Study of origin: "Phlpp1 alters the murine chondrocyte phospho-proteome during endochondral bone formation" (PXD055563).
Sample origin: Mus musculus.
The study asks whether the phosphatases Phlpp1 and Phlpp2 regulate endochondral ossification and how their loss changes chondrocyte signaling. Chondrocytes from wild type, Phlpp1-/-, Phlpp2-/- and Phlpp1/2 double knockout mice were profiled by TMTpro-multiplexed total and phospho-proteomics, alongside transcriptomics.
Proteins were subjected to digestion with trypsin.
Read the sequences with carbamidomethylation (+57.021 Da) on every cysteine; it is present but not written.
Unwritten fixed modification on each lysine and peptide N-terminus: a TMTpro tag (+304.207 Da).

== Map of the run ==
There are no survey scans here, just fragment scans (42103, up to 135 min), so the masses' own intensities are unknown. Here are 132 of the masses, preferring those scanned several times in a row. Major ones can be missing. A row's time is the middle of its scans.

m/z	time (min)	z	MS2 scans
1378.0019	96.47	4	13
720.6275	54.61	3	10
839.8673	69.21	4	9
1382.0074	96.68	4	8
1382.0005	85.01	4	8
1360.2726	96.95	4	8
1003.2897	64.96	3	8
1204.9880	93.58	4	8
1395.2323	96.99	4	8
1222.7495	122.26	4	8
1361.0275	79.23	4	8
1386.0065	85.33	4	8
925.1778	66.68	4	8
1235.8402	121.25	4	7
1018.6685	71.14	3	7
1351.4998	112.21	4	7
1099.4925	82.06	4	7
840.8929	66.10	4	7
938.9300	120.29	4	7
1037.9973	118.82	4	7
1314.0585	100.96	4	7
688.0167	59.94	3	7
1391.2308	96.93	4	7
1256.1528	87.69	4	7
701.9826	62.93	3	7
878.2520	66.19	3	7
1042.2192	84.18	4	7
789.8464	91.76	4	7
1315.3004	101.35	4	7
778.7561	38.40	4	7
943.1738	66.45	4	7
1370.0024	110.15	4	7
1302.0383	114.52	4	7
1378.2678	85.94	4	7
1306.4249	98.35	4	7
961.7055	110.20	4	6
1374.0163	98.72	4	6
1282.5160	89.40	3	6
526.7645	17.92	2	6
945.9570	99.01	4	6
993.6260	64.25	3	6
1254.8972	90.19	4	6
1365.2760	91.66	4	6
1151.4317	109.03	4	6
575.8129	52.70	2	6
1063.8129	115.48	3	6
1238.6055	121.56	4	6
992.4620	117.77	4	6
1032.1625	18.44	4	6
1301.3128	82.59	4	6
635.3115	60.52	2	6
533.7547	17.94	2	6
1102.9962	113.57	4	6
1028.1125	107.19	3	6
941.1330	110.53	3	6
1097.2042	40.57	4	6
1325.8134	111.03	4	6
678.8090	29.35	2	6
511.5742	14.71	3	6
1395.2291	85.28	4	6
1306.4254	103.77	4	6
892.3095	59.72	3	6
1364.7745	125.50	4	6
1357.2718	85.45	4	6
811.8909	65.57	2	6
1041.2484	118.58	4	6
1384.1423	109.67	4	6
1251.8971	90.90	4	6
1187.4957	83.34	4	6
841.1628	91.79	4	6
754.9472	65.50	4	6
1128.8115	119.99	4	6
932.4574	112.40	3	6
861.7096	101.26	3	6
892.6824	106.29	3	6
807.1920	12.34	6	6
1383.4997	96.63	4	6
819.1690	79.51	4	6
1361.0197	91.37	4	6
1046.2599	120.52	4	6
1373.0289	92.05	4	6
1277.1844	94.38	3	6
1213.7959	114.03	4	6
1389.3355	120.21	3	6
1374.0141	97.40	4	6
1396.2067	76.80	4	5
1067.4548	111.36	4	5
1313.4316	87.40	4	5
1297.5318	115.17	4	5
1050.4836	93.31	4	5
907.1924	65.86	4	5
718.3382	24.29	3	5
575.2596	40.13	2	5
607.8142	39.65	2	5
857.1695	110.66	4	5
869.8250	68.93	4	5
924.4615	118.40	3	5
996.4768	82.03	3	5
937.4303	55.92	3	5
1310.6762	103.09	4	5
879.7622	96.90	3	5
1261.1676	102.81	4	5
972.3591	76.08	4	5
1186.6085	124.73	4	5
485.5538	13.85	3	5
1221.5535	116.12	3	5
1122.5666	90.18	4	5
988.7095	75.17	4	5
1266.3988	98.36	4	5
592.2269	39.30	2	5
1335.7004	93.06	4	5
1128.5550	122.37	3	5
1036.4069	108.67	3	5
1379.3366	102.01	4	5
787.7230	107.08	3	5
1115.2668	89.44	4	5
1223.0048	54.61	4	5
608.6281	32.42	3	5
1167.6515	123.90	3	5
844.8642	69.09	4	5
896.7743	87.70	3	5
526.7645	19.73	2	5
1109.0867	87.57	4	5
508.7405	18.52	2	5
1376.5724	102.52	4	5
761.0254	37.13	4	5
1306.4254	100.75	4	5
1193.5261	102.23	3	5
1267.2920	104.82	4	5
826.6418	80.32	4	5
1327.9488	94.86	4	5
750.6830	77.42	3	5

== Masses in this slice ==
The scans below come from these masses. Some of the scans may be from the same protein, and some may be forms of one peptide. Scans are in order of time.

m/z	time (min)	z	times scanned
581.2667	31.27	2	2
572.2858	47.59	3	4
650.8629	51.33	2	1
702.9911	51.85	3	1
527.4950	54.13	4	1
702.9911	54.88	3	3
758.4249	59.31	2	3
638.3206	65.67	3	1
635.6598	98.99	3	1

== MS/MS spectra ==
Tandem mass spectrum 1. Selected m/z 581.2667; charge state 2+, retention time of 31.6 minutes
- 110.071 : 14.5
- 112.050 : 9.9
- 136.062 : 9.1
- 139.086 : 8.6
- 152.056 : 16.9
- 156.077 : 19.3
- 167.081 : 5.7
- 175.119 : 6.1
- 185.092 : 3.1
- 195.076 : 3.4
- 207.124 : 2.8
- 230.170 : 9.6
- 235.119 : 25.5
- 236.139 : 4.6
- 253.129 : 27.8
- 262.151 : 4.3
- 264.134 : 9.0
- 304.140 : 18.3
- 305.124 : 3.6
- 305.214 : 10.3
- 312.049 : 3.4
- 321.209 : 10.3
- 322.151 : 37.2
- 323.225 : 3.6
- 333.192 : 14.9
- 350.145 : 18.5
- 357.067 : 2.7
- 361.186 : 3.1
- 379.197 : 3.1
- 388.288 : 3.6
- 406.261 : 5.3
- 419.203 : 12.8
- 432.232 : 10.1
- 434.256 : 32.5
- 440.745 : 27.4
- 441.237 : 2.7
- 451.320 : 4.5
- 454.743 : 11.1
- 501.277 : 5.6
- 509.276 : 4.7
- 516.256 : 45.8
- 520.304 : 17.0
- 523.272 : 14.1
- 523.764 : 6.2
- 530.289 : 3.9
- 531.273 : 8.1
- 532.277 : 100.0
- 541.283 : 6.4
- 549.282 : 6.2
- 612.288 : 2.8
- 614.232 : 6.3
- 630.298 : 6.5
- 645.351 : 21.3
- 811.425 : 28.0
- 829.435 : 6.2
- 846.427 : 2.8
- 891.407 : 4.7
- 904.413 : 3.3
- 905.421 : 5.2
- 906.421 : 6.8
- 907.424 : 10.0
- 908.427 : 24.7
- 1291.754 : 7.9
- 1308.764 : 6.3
Best match: ENPPS(+79.97)PH
Estimated confidence: almost certain
Source protein: Swi5-dependent recombination DNA repair protein 1 homolog (Sfr1, Q8BP27)
Fragment assignments: precursor-H3PO4++ at 532.277, y5-H3PO4 at 516.256, y3-H3PO4 at 322.151, b1 at 434.256, b5-H3PO4 at 811.425, y2 at 253.129, y2-H2O at 235.119, b3 at 645.351, y1 at 156.077, a2 at 520.304, Imm-H at 110.071, y4-H3PO4 at 419.203, tag ion at 305.214, b2-NH3 at 531.273, y6-H3PO4 at 630.298, y5 at 614.232, a1 at 406.261, b2-H2O at 530.289

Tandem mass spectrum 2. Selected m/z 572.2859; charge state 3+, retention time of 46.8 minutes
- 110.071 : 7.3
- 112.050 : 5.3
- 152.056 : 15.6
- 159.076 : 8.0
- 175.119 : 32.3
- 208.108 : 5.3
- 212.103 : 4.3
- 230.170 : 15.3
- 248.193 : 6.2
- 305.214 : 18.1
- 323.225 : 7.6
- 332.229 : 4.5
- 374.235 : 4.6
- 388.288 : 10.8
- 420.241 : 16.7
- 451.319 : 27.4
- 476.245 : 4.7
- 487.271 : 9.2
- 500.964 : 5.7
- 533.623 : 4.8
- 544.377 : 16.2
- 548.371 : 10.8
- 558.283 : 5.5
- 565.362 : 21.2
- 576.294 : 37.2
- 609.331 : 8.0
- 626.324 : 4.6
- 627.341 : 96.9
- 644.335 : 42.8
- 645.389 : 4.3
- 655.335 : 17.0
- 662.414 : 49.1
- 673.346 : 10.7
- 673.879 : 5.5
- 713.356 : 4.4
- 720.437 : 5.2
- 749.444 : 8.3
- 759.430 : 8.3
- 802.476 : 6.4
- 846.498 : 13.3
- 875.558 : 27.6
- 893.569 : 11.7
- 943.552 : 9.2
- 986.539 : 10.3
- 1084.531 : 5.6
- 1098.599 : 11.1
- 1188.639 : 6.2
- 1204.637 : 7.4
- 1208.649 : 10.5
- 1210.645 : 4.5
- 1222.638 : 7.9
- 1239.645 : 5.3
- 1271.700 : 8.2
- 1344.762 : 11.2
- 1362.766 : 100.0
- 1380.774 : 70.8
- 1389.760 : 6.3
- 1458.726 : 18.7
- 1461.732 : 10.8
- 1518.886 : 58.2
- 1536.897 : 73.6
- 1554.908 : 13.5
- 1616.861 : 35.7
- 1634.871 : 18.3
Best match: S(+79.97)KS(+79.97)PASVDR
Estimated confidence: highly likely
Source protein: Serine/arginine-rich splicing factor 5 (Srsf5, O35326)
Fragment assignments: y6 at 644.335, y1 at 175.119, tag ion at 305.214, b3-H3PO4++ at 487.271, y4 at 476.245, y6-H2O at 626.324, b7++ at 713.356

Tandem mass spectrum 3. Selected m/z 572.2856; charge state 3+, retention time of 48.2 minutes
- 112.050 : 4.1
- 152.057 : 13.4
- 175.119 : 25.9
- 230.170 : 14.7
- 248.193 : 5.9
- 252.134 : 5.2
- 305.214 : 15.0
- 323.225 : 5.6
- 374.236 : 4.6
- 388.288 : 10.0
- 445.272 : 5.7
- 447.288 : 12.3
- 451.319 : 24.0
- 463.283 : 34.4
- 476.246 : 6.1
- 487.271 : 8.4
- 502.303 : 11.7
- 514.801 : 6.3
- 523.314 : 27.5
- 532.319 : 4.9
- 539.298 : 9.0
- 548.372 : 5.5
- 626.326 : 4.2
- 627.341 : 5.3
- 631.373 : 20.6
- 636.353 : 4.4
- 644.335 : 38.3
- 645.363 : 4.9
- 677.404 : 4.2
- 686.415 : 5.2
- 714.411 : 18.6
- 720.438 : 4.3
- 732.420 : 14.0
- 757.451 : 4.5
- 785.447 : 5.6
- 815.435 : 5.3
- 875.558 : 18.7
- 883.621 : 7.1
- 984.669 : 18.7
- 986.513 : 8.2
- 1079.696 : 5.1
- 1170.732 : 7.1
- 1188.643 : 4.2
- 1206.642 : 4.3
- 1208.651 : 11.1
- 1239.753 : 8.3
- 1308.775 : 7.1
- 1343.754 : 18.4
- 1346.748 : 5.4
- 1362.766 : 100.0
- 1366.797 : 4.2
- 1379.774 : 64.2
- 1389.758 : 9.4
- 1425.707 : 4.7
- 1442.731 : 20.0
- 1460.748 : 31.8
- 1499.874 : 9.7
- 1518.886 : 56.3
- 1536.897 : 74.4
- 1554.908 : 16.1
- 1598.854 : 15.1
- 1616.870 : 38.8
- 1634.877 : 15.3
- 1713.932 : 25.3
The same precursor as scan 2. The peaks in common include that scan's y1, y4 and y6.
Best match: S(+79.97)KS(+79.97)PASVDR
Estimated confidence: highly likely
Source protein: Serine/arginine-rich splicing factor 5 (Srsf5, O35326)
Fragment assignments: y6 at 644.335, y1 at 175.119, b8-H3PO4 at 1442.731, tag ion at 305.214, b3-H3PO4++ at 487.271, y4 at 476.246, b7 at 1425.707, y6-H2O at 626.326

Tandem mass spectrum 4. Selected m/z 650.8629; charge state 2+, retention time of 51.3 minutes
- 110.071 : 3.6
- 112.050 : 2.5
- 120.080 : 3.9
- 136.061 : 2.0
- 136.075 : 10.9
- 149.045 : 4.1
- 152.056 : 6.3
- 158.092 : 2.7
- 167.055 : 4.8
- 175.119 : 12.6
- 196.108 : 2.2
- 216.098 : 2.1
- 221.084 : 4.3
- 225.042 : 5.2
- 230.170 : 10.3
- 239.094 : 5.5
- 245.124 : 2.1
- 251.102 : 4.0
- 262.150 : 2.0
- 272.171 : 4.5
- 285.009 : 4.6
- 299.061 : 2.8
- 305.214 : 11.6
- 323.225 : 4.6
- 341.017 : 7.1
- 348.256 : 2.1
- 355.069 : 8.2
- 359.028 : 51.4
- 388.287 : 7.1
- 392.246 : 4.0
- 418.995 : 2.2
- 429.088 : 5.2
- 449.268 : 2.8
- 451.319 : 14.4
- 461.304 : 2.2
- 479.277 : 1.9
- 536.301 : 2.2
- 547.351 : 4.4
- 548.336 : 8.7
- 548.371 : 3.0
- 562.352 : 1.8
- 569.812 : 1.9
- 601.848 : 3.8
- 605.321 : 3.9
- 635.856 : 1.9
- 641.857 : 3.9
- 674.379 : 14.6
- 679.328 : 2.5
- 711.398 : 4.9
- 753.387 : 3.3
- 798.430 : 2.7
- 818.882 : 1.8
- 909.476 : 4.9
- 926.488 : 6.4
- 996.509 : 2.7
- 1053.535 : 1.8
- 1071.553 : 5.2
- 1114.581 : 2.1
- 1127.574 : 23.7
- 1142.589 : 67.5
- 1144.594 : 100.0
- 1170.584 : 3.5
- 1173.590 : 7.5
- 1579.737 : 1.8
Best match: SFQTSAISR
Estimated confidence: about even
Source protein: ATP synthase F(0) complex subunit C2, mitochondrial (Atp5mc2, P56383), if the peptide is right
Fragment assignments: y1 at 175.119, tag ion at 305.214, b6 at 926.488, y8 at 909.476, b1 at 392.246, Imm-F at 120.080, precursor-H2O++ at 641.857, y1-NH3 at 158.092, y2-NH3 at 245.124, y2 at 262.150

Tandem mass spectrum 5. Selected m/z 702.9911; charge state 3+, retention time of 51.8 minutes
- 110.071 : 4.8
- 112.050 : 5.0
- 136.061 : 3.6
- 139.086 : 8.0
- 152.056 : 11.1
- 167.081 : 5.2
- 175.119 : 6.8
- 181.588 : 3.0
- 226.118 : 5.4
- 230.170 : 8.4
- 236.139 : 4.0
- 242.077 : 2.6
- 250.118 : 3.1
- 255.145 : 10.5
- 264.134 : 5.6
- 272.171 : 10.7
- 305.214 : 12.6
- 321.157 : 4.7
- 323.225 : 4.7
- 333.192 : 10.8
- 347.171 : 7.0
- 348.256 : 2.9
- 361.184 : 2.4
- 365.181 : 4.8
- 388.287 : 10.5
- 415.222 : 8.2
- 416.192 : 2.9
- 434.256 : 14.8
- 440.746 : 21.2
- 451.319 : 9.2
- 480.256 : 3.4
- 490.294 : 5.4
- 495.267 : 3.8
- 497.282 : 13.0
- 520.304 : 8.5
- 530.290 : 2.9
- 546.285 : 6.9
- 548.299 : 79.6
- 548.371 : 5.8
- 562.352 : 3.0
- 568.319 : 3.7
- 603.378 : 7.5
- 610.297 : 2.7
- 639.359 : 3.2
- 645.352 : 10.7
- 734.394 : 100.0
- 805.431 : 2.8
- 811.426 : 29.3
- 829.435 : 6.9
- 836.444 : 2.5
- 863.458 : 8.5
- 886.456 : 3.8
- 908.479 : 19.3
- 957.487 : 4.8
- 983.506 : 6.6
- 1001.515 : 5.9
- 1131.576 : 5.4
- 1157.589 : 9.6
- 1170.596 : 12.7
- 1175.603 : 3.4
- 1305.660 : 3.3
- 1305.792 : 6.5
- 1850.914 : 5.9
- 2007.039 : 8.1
Best match: ENPPSPPT(+79.97)S(+79.97)PAAPQPR
Estimated confidence: highly likely
Source protein: Swi5-dependent recombination DNA repair protein 1 homolog (Sfr1, Q8BP27)
Fragment assignments: b2 at 548.299, b5-H2O at 811.426, b6-H2O at 908.479, b1 at 434.256, y4 at 497.282, tag ion at 305.214, y2 at 272.171, b3 at 645.352, y2-NH3 at 255.145, a2 at 520.304, b5 at 829.435, y1 at 175.119, y5 at 568.319, y4-NH3 at 480.256, y6 at 639.359, b2-H2O at 530.290, y8-H3PO4 at 805.431

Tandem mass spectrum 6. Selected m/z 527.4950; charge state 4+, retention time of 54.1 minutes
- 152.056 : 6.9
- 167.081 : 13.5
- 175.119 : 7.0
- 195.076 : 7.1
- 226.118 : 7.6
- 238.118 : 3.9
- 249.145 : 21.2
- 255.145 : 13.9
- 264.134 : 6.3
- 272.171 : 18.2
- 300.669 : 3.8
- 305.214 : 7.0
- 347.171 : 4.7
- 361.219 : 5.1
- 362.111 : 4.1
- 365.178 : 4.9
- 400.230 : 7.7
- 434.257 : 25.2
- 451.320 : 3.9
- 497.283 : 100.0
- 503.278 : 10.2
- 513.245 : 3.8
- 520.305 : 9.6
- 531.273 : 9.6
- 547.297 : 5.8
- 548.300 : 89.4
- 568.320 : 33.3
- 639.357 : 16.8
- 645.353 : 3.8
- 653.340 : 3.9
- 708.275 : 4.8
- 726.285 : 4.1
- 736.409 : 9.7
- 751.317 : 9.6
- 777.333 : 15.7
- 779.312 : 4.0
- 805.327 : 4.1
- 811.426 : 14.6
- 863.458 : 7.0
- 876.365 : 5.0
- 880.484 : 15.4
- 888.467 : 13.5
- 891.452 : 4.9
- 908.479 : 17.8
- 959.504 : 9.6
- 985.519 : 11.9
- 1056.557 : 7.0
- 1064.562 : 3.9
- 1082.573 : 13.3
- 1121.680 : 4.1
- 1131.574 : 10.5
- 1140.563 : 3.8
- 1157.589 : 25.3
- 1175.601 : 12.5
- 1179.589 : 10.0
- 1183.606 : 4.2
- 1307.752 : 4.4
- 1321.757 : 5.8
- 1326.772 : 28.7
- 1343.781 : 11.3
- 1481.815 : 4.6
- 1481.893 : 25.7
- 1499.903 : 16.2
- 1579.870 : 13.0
Same neutral mass as scan 5, in a different charge state, but 2 min later. A modification may sit on another residue here, which would move the fragments between the two sites. The peaks in common include that scan's b1, b2, b3, y1, y2, y4, y5 and y6.
Best match: ENPPS(+79.97)PPTS(+79.97)PAAPQPR
Estimated confidence: more likely than not
Other candidates: ENPPS(+79.97)PPT(+79.97)SPAAPQPR [less likely]
Source protein: Swi5-dependent recombination DNA repair protein 1 homolog (Sfr1, Q8BP27)
Fragment assignments (first sequence): y4 at 497.283, b2 at 548.300, y5 at 568.320, b1 at 434.257, y4++ at 249.145, y2 at 272.171, b6-H3PO4 at 908.479, y6 at 639.357, b5-H3PO4 at 811.426, y2-NH3 at 255.145, y7 at 736.409, b2-NH3 at 531.273, a2 at 520.305, y3 at 400.230, internal PQ at 226.118, y1 at 175.119, tag ion at 305.214, internal PPS(+79.97) at 362.111, b3 at 645.353

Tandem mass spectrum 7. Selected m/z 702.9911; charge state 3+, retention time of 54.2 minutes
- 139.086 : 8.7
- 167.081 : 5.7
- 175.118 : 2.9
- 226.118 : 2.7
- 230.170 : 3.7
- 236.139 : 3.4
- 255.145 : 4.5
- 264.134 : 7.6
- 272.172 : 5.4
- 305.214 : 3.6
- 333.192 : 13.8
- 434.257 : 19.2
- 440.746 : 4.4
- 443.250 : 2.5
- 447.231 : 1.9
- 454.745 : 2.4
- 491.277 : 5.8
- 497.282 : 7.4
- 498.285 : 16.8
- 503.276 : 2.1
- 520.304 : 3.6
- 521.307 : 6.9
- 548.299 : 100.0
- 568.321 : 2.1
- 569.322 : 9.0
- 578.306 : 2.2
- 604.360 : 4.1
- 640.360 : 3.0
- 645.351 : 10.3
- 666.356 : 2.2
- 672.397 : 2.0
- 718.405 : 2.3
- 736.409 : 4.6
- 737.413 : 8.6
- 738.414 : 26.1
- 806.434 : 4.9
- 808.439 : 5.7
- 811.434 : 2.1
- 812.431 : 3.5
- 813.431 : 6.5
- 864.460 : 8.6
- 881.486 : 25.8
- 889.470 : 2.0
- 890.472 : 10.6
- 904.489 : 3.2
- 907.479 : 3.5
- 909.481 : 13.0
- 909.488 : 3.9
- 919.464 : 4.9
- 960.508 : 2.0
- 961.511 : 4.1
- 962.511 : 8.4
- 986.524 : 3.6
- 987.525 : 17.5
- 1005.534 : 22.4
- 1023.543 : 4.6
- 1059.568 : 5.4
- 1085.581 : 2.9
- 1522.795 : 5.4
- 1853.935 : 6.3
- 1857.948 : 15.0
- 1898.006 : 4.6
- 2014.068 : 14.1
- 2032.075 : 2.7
The same precursor as scan 5, but 2 min later. A modification may sit on another residue here, which would move the fragments between the two sites. The peaks in common include that scan's b1, b2, b3, y1, y2, y4 and y5.
Best match: ENPPS(+79.97)PPTS(+79.97)PAAPQPR
Estimated confidence: highly likely
Other candidates: ENPPS(+79.97)PPT(+79.97)SPAAPQPR [less likely]
Source protein: Swi5-dependent recombination DNA repair protein 1 homolog (Sfr1, Q8BP27)
Fragment assignments (first sequence): b2 at 548.299, b7-H3PO4 at 1005.534, b1 at 434.257, b3 at 645.351, y4 at 497.282, y2 at 272.172, y7 at 736.409, y2-NH3 at 255.145, tag ion at 305.214, a2 at 520.304, y1 at 175.118, y5 at 568.321

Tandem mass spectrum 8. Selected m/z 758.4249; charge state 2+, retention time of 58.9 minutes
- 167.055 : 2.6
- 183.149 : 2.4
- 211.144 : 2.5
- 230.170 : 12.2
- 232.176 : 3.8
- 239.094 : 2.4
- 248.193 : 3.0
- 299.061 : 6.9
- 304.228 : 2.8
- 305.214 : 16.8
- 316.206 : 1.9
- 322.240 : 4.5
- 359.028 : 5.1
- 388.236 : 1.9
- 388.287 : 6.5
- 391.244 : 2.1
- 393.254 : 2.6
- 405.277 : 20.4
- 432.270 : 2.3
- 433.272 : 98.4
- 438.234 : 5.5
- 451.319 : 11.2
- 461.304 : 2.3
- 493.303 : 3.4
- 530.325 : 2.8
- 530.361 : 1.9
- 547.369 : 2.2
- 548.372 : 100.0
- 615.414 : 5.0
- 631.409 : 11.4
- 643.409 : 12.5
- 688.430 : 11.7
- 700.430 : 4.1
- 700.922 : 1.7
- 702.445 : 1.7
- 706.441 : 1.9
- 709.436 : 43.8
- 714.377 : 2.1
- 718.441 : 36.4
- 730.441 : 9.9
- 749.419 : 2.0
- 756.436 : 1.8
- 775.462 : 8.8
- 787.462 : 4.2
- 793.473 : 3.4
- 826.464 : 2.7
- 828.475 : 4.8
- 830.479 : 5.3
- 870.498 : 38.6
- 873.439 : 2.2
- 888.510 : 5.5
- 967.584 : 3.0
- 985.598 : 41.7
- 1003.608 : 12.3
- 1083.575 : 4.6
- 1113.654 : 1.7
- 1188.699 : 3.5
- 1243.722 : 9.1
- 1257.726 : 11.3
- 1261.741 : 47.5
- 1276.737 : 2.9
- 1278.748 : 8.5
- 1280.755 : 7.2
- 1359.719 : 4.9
Best match: QPLSGT(+79.97)PK
Estimated confidence: almost certain
Source protein: Swi5-dependent recombination DNA repair protein 1 homolog (Sfr1, Q8BP27)
Fragment assignments: y2 at 548.372, b1 at 433.272, precursor-H3PO4++ at 709.436, y7-H3PO4 at 985.598, b6-H3PO4 at 870.498, a1 at 405.277, tag ion at 305.214, b3 at 643.409, y4-H3PO4 at 688.430, y3-H3PO4 at 631.409, y1 at 451.319, b4 at 730.441, y5-H3PO4 at 775.462, a3 at 615.414, y7 at 1083.575, b5 at 787.462, y7-H3PO4++ at 493.303, b2 at 530.325, internal PL at 211.144, internal PL-CO at 183.149, y5 at 873.439, precursor-H2O++ at 749.419, y2-H2O at 530.361, y5-H3PO4++ at 388.236, a4 at 702.445

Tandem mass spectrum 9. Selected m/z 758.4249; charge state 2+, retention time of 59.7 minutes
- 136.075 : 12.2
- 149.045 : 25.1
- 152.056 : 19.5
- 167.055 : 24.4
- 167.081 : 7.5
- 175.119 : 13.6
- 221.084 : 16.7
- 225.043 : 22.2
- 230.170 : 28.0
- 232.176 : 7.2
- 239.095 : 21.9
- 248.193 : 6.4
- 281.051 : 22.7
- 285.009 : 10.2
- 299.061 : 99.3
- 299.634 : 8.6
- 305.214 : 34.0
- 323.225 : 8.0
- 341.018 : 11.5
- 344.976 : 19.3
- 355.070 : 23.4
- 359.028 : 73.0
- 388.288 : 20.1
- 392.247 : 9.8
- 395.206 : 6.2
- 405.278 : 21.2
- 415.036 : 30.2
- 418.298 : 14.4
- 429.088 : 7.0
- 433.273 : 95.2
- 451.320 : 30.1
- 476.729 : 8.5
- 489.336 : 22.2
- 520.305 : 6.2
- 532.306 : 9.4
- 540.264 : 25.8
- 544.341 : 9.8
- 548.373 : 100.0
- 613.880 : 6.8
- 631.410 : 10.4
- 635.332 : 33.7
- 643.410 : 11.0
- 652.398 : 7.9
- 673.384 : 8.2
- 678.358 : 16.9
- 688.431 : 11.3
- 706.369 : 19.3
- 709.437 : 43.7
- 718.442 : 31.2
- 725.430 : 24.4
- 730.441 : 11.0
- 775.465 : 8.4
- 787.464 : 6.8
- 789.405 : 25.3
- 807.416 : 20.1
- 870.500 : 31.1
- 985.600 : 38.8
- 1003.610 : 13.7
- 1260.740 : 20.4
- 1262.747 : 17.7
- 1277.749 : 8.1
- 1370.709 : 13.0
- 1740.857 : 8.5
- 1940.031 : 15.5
The same precursor as scan 8. Shared peaks include scan 8's b1, b3, b4, b5, y1 and y2.
Best match: QPLSGT(+79.97)PK
Estimated confidence: almost certain
Source protein: Swi5-dependent recombination DNA repair protein 1 homolog (Sfr1, Q8BP27)
Fragment assignments: y2 at 548.373, b1 at 433.273, precursor-H3PO4++ at 709.437, y7-H3PO4 at 985.600, tag ion at 305.214, b6-H3PO4 at 870.500, y1 at 451.320, a1 at 405.278, y4-H3PO4 at 688.431, b4 at 730.441, b3 at 643.410, y3-H3PO4 at 631.410, y5-H3PO4 at 775.465, b5 at 787.464

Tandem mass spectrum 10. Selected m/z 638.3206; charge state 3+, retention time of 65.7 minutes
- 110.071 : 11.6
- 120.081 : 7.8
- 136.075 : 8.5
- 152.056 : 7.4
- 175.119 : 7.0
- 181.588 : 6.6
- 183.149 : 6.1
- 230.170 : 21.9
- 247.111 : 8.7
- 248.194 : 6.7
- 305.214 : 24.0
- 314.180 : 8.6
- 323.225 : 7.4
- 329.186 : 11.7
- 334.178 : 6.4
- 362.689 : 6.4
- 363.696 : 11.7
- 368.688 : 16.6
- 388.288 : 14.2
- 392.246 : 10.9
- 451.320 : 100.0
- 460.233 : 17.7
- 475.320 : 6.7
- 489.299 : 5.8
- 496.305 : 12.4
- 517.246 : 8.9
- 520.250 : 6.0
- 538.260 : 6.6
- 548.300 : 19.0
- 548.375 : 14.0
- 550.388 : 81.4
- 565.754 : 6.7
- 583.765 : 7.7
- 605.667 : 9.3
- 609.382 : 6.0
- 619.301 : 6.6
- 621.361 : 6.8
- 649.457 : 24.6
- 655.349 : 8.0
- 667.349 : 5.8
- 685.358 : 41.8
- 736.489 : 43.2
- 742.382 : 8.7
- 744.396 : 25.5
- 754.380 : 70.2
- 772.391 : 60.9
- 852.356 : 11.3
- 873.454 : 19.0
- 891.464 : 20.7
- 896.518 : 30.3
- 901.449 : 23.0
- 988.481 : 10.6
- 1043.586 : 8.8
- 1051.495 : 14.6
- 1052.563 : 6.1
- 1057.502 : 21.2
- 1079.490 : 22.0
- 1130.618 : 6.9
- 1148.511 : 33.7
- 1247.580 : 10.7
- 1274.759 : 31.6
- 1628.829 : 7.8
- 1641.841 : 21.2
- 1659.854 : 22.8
Best match: SS(+79.97)SHSFCSVVK
Estimated confidence: about even
Other candidates: SSS(+79.97)HSFCSVVK [about even]
Source protein: Swi5-dependent recombination DNA repair protein 1 homolog (Sfr1, Q8BP27)
Fragment assignments (first sequence): y1 at 451.320, y2 at 550.388, b5-H3PO4 at 772.391, y4 at 736.489, b4-H3PO4 at 685.358, y5 at 896.518, y3 at 649.457, tag ion at 305.214, b7-H3PO4 at 1079.490, b3-H3PO4 at 548.300, b6-H3PO4++ at 460.233, Imm-H at 110.071, b5-H2O at 852.356, b1 at 392.246, precursor-H3PO4+++ at 605.667, y6 at 1043.586, Imm-F at 120.081, b8-H3PO4++ at 583.765, y7 at 1130.618

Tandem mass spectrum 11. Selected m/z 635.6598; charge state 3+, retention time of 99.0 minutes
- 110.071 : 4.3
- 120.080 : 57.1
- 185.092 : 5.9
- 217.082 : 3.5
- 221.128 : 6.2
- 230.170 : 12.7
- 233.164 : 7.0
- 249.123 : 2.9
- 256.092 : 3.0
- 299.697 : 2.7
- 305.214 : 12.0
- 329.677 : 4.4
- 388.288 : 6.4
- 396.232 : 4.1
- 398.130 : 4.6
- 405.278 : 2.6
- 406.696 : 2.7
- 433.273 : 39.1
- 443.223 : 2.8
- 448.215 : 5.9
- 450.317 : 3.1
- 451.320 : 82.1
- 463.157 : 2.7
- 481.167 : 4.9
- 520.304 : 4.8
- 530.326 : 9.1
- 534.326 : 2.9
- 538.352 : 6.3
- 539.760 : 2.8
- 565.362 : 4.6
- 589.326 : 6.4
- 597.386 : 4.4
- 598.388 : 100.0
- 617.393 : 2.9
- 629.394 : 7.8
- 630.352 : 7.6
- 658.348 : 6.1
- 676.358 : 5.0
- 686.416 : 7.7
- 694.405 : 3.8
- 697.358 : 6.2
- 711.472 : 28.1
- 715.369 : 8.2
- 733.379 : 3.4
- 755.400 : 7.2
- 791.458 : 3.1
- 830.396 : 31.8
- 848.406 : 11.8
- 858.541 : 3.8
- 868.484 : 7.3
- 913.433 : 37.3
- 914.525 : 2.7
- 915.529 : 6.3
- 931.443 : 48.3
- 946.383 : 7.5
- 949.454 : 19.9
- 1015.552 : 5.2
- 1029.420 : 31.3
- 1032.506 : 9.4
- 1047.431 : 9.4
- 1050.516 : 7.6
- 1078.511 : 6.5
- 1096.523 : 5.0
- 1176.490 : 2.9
Best match: QSS(+79.97)SGDTFLFK
Estimated confidence: more likely than not
Other candidates: QSSS(+79.97)GDTFLFK [less likely]
Source protein: Nephrocystin-3 (Nphp3, Q7TNH6)
Fragment assignments (first sequence): y2 at 598.388, y1 at 451.320, Imm-F at 120.080, b1 at 433.273, b7-H2O at 1029.420, y3 at 711.472, b7-H3PO4 at 949.454, tag ion at 305.214, b6-H3PO4 at 848.406, b7 at 1047.431, b6 at 946.383, b3-H3PO4 at 589.326, internal TF-CO at 221.128, b4-H3PO4 at 676.358, b8-H3PO4 at 1096.523, b2 at 520.304, y4 at 858.541, internal DT at 217.082, b5-H3PO4 at 733.379, b8-H2O at 1176.490, internal TF at 249.123, y2++ at 299.697, a1 at 405.278

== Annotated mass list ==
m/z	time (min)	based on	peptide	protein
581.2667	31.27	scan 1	ENPPS(+79.97)PH	Sfr1
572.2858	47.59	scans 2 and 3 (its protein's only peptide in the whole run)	S(+79.97)KS(+79.97)PASVDR	Srsf5 (rests on one peptide)
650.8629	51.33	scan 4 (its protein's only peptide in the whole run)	SFQTSAISR (uncertain)	Atp5mc2, if the peptide is right (rests on one peptide)
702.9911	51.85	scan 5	ENPPSPPT(+79.97)S(+79.97)PAAPQPR	Sfr1
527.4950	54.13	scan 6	ENPPS(+79.97)PPTS(+79.97)PAAPQPR (site uncertain)	Sfr1
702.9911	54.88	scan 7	ENPPS(+79.97)PPTS(+79.97)PAAPQPR (site uncertain)	Sfr1
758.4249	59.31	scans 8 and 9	QPLSGT(+79.97)PK	Sfr1
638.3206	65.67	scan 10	SS(+79.97)SHSFCSVVK (site uncertain)	Sfr1
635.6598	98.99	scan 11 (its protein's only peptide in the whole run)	QSS(+79.97)SGDTFLFK (site uncertain)	Nphp3 (rests on one peptide)

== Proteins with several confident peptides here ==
- Scans 1, 5, 6, 7, 8, 9 and 10: 4 peptides of Swi5-dependent recombination DNA repair protein 1 homolog (Sfr1, Q8BP27). These scans cover residues 63-78, 111-117, 124-131 and 139-149 of its 319 residues.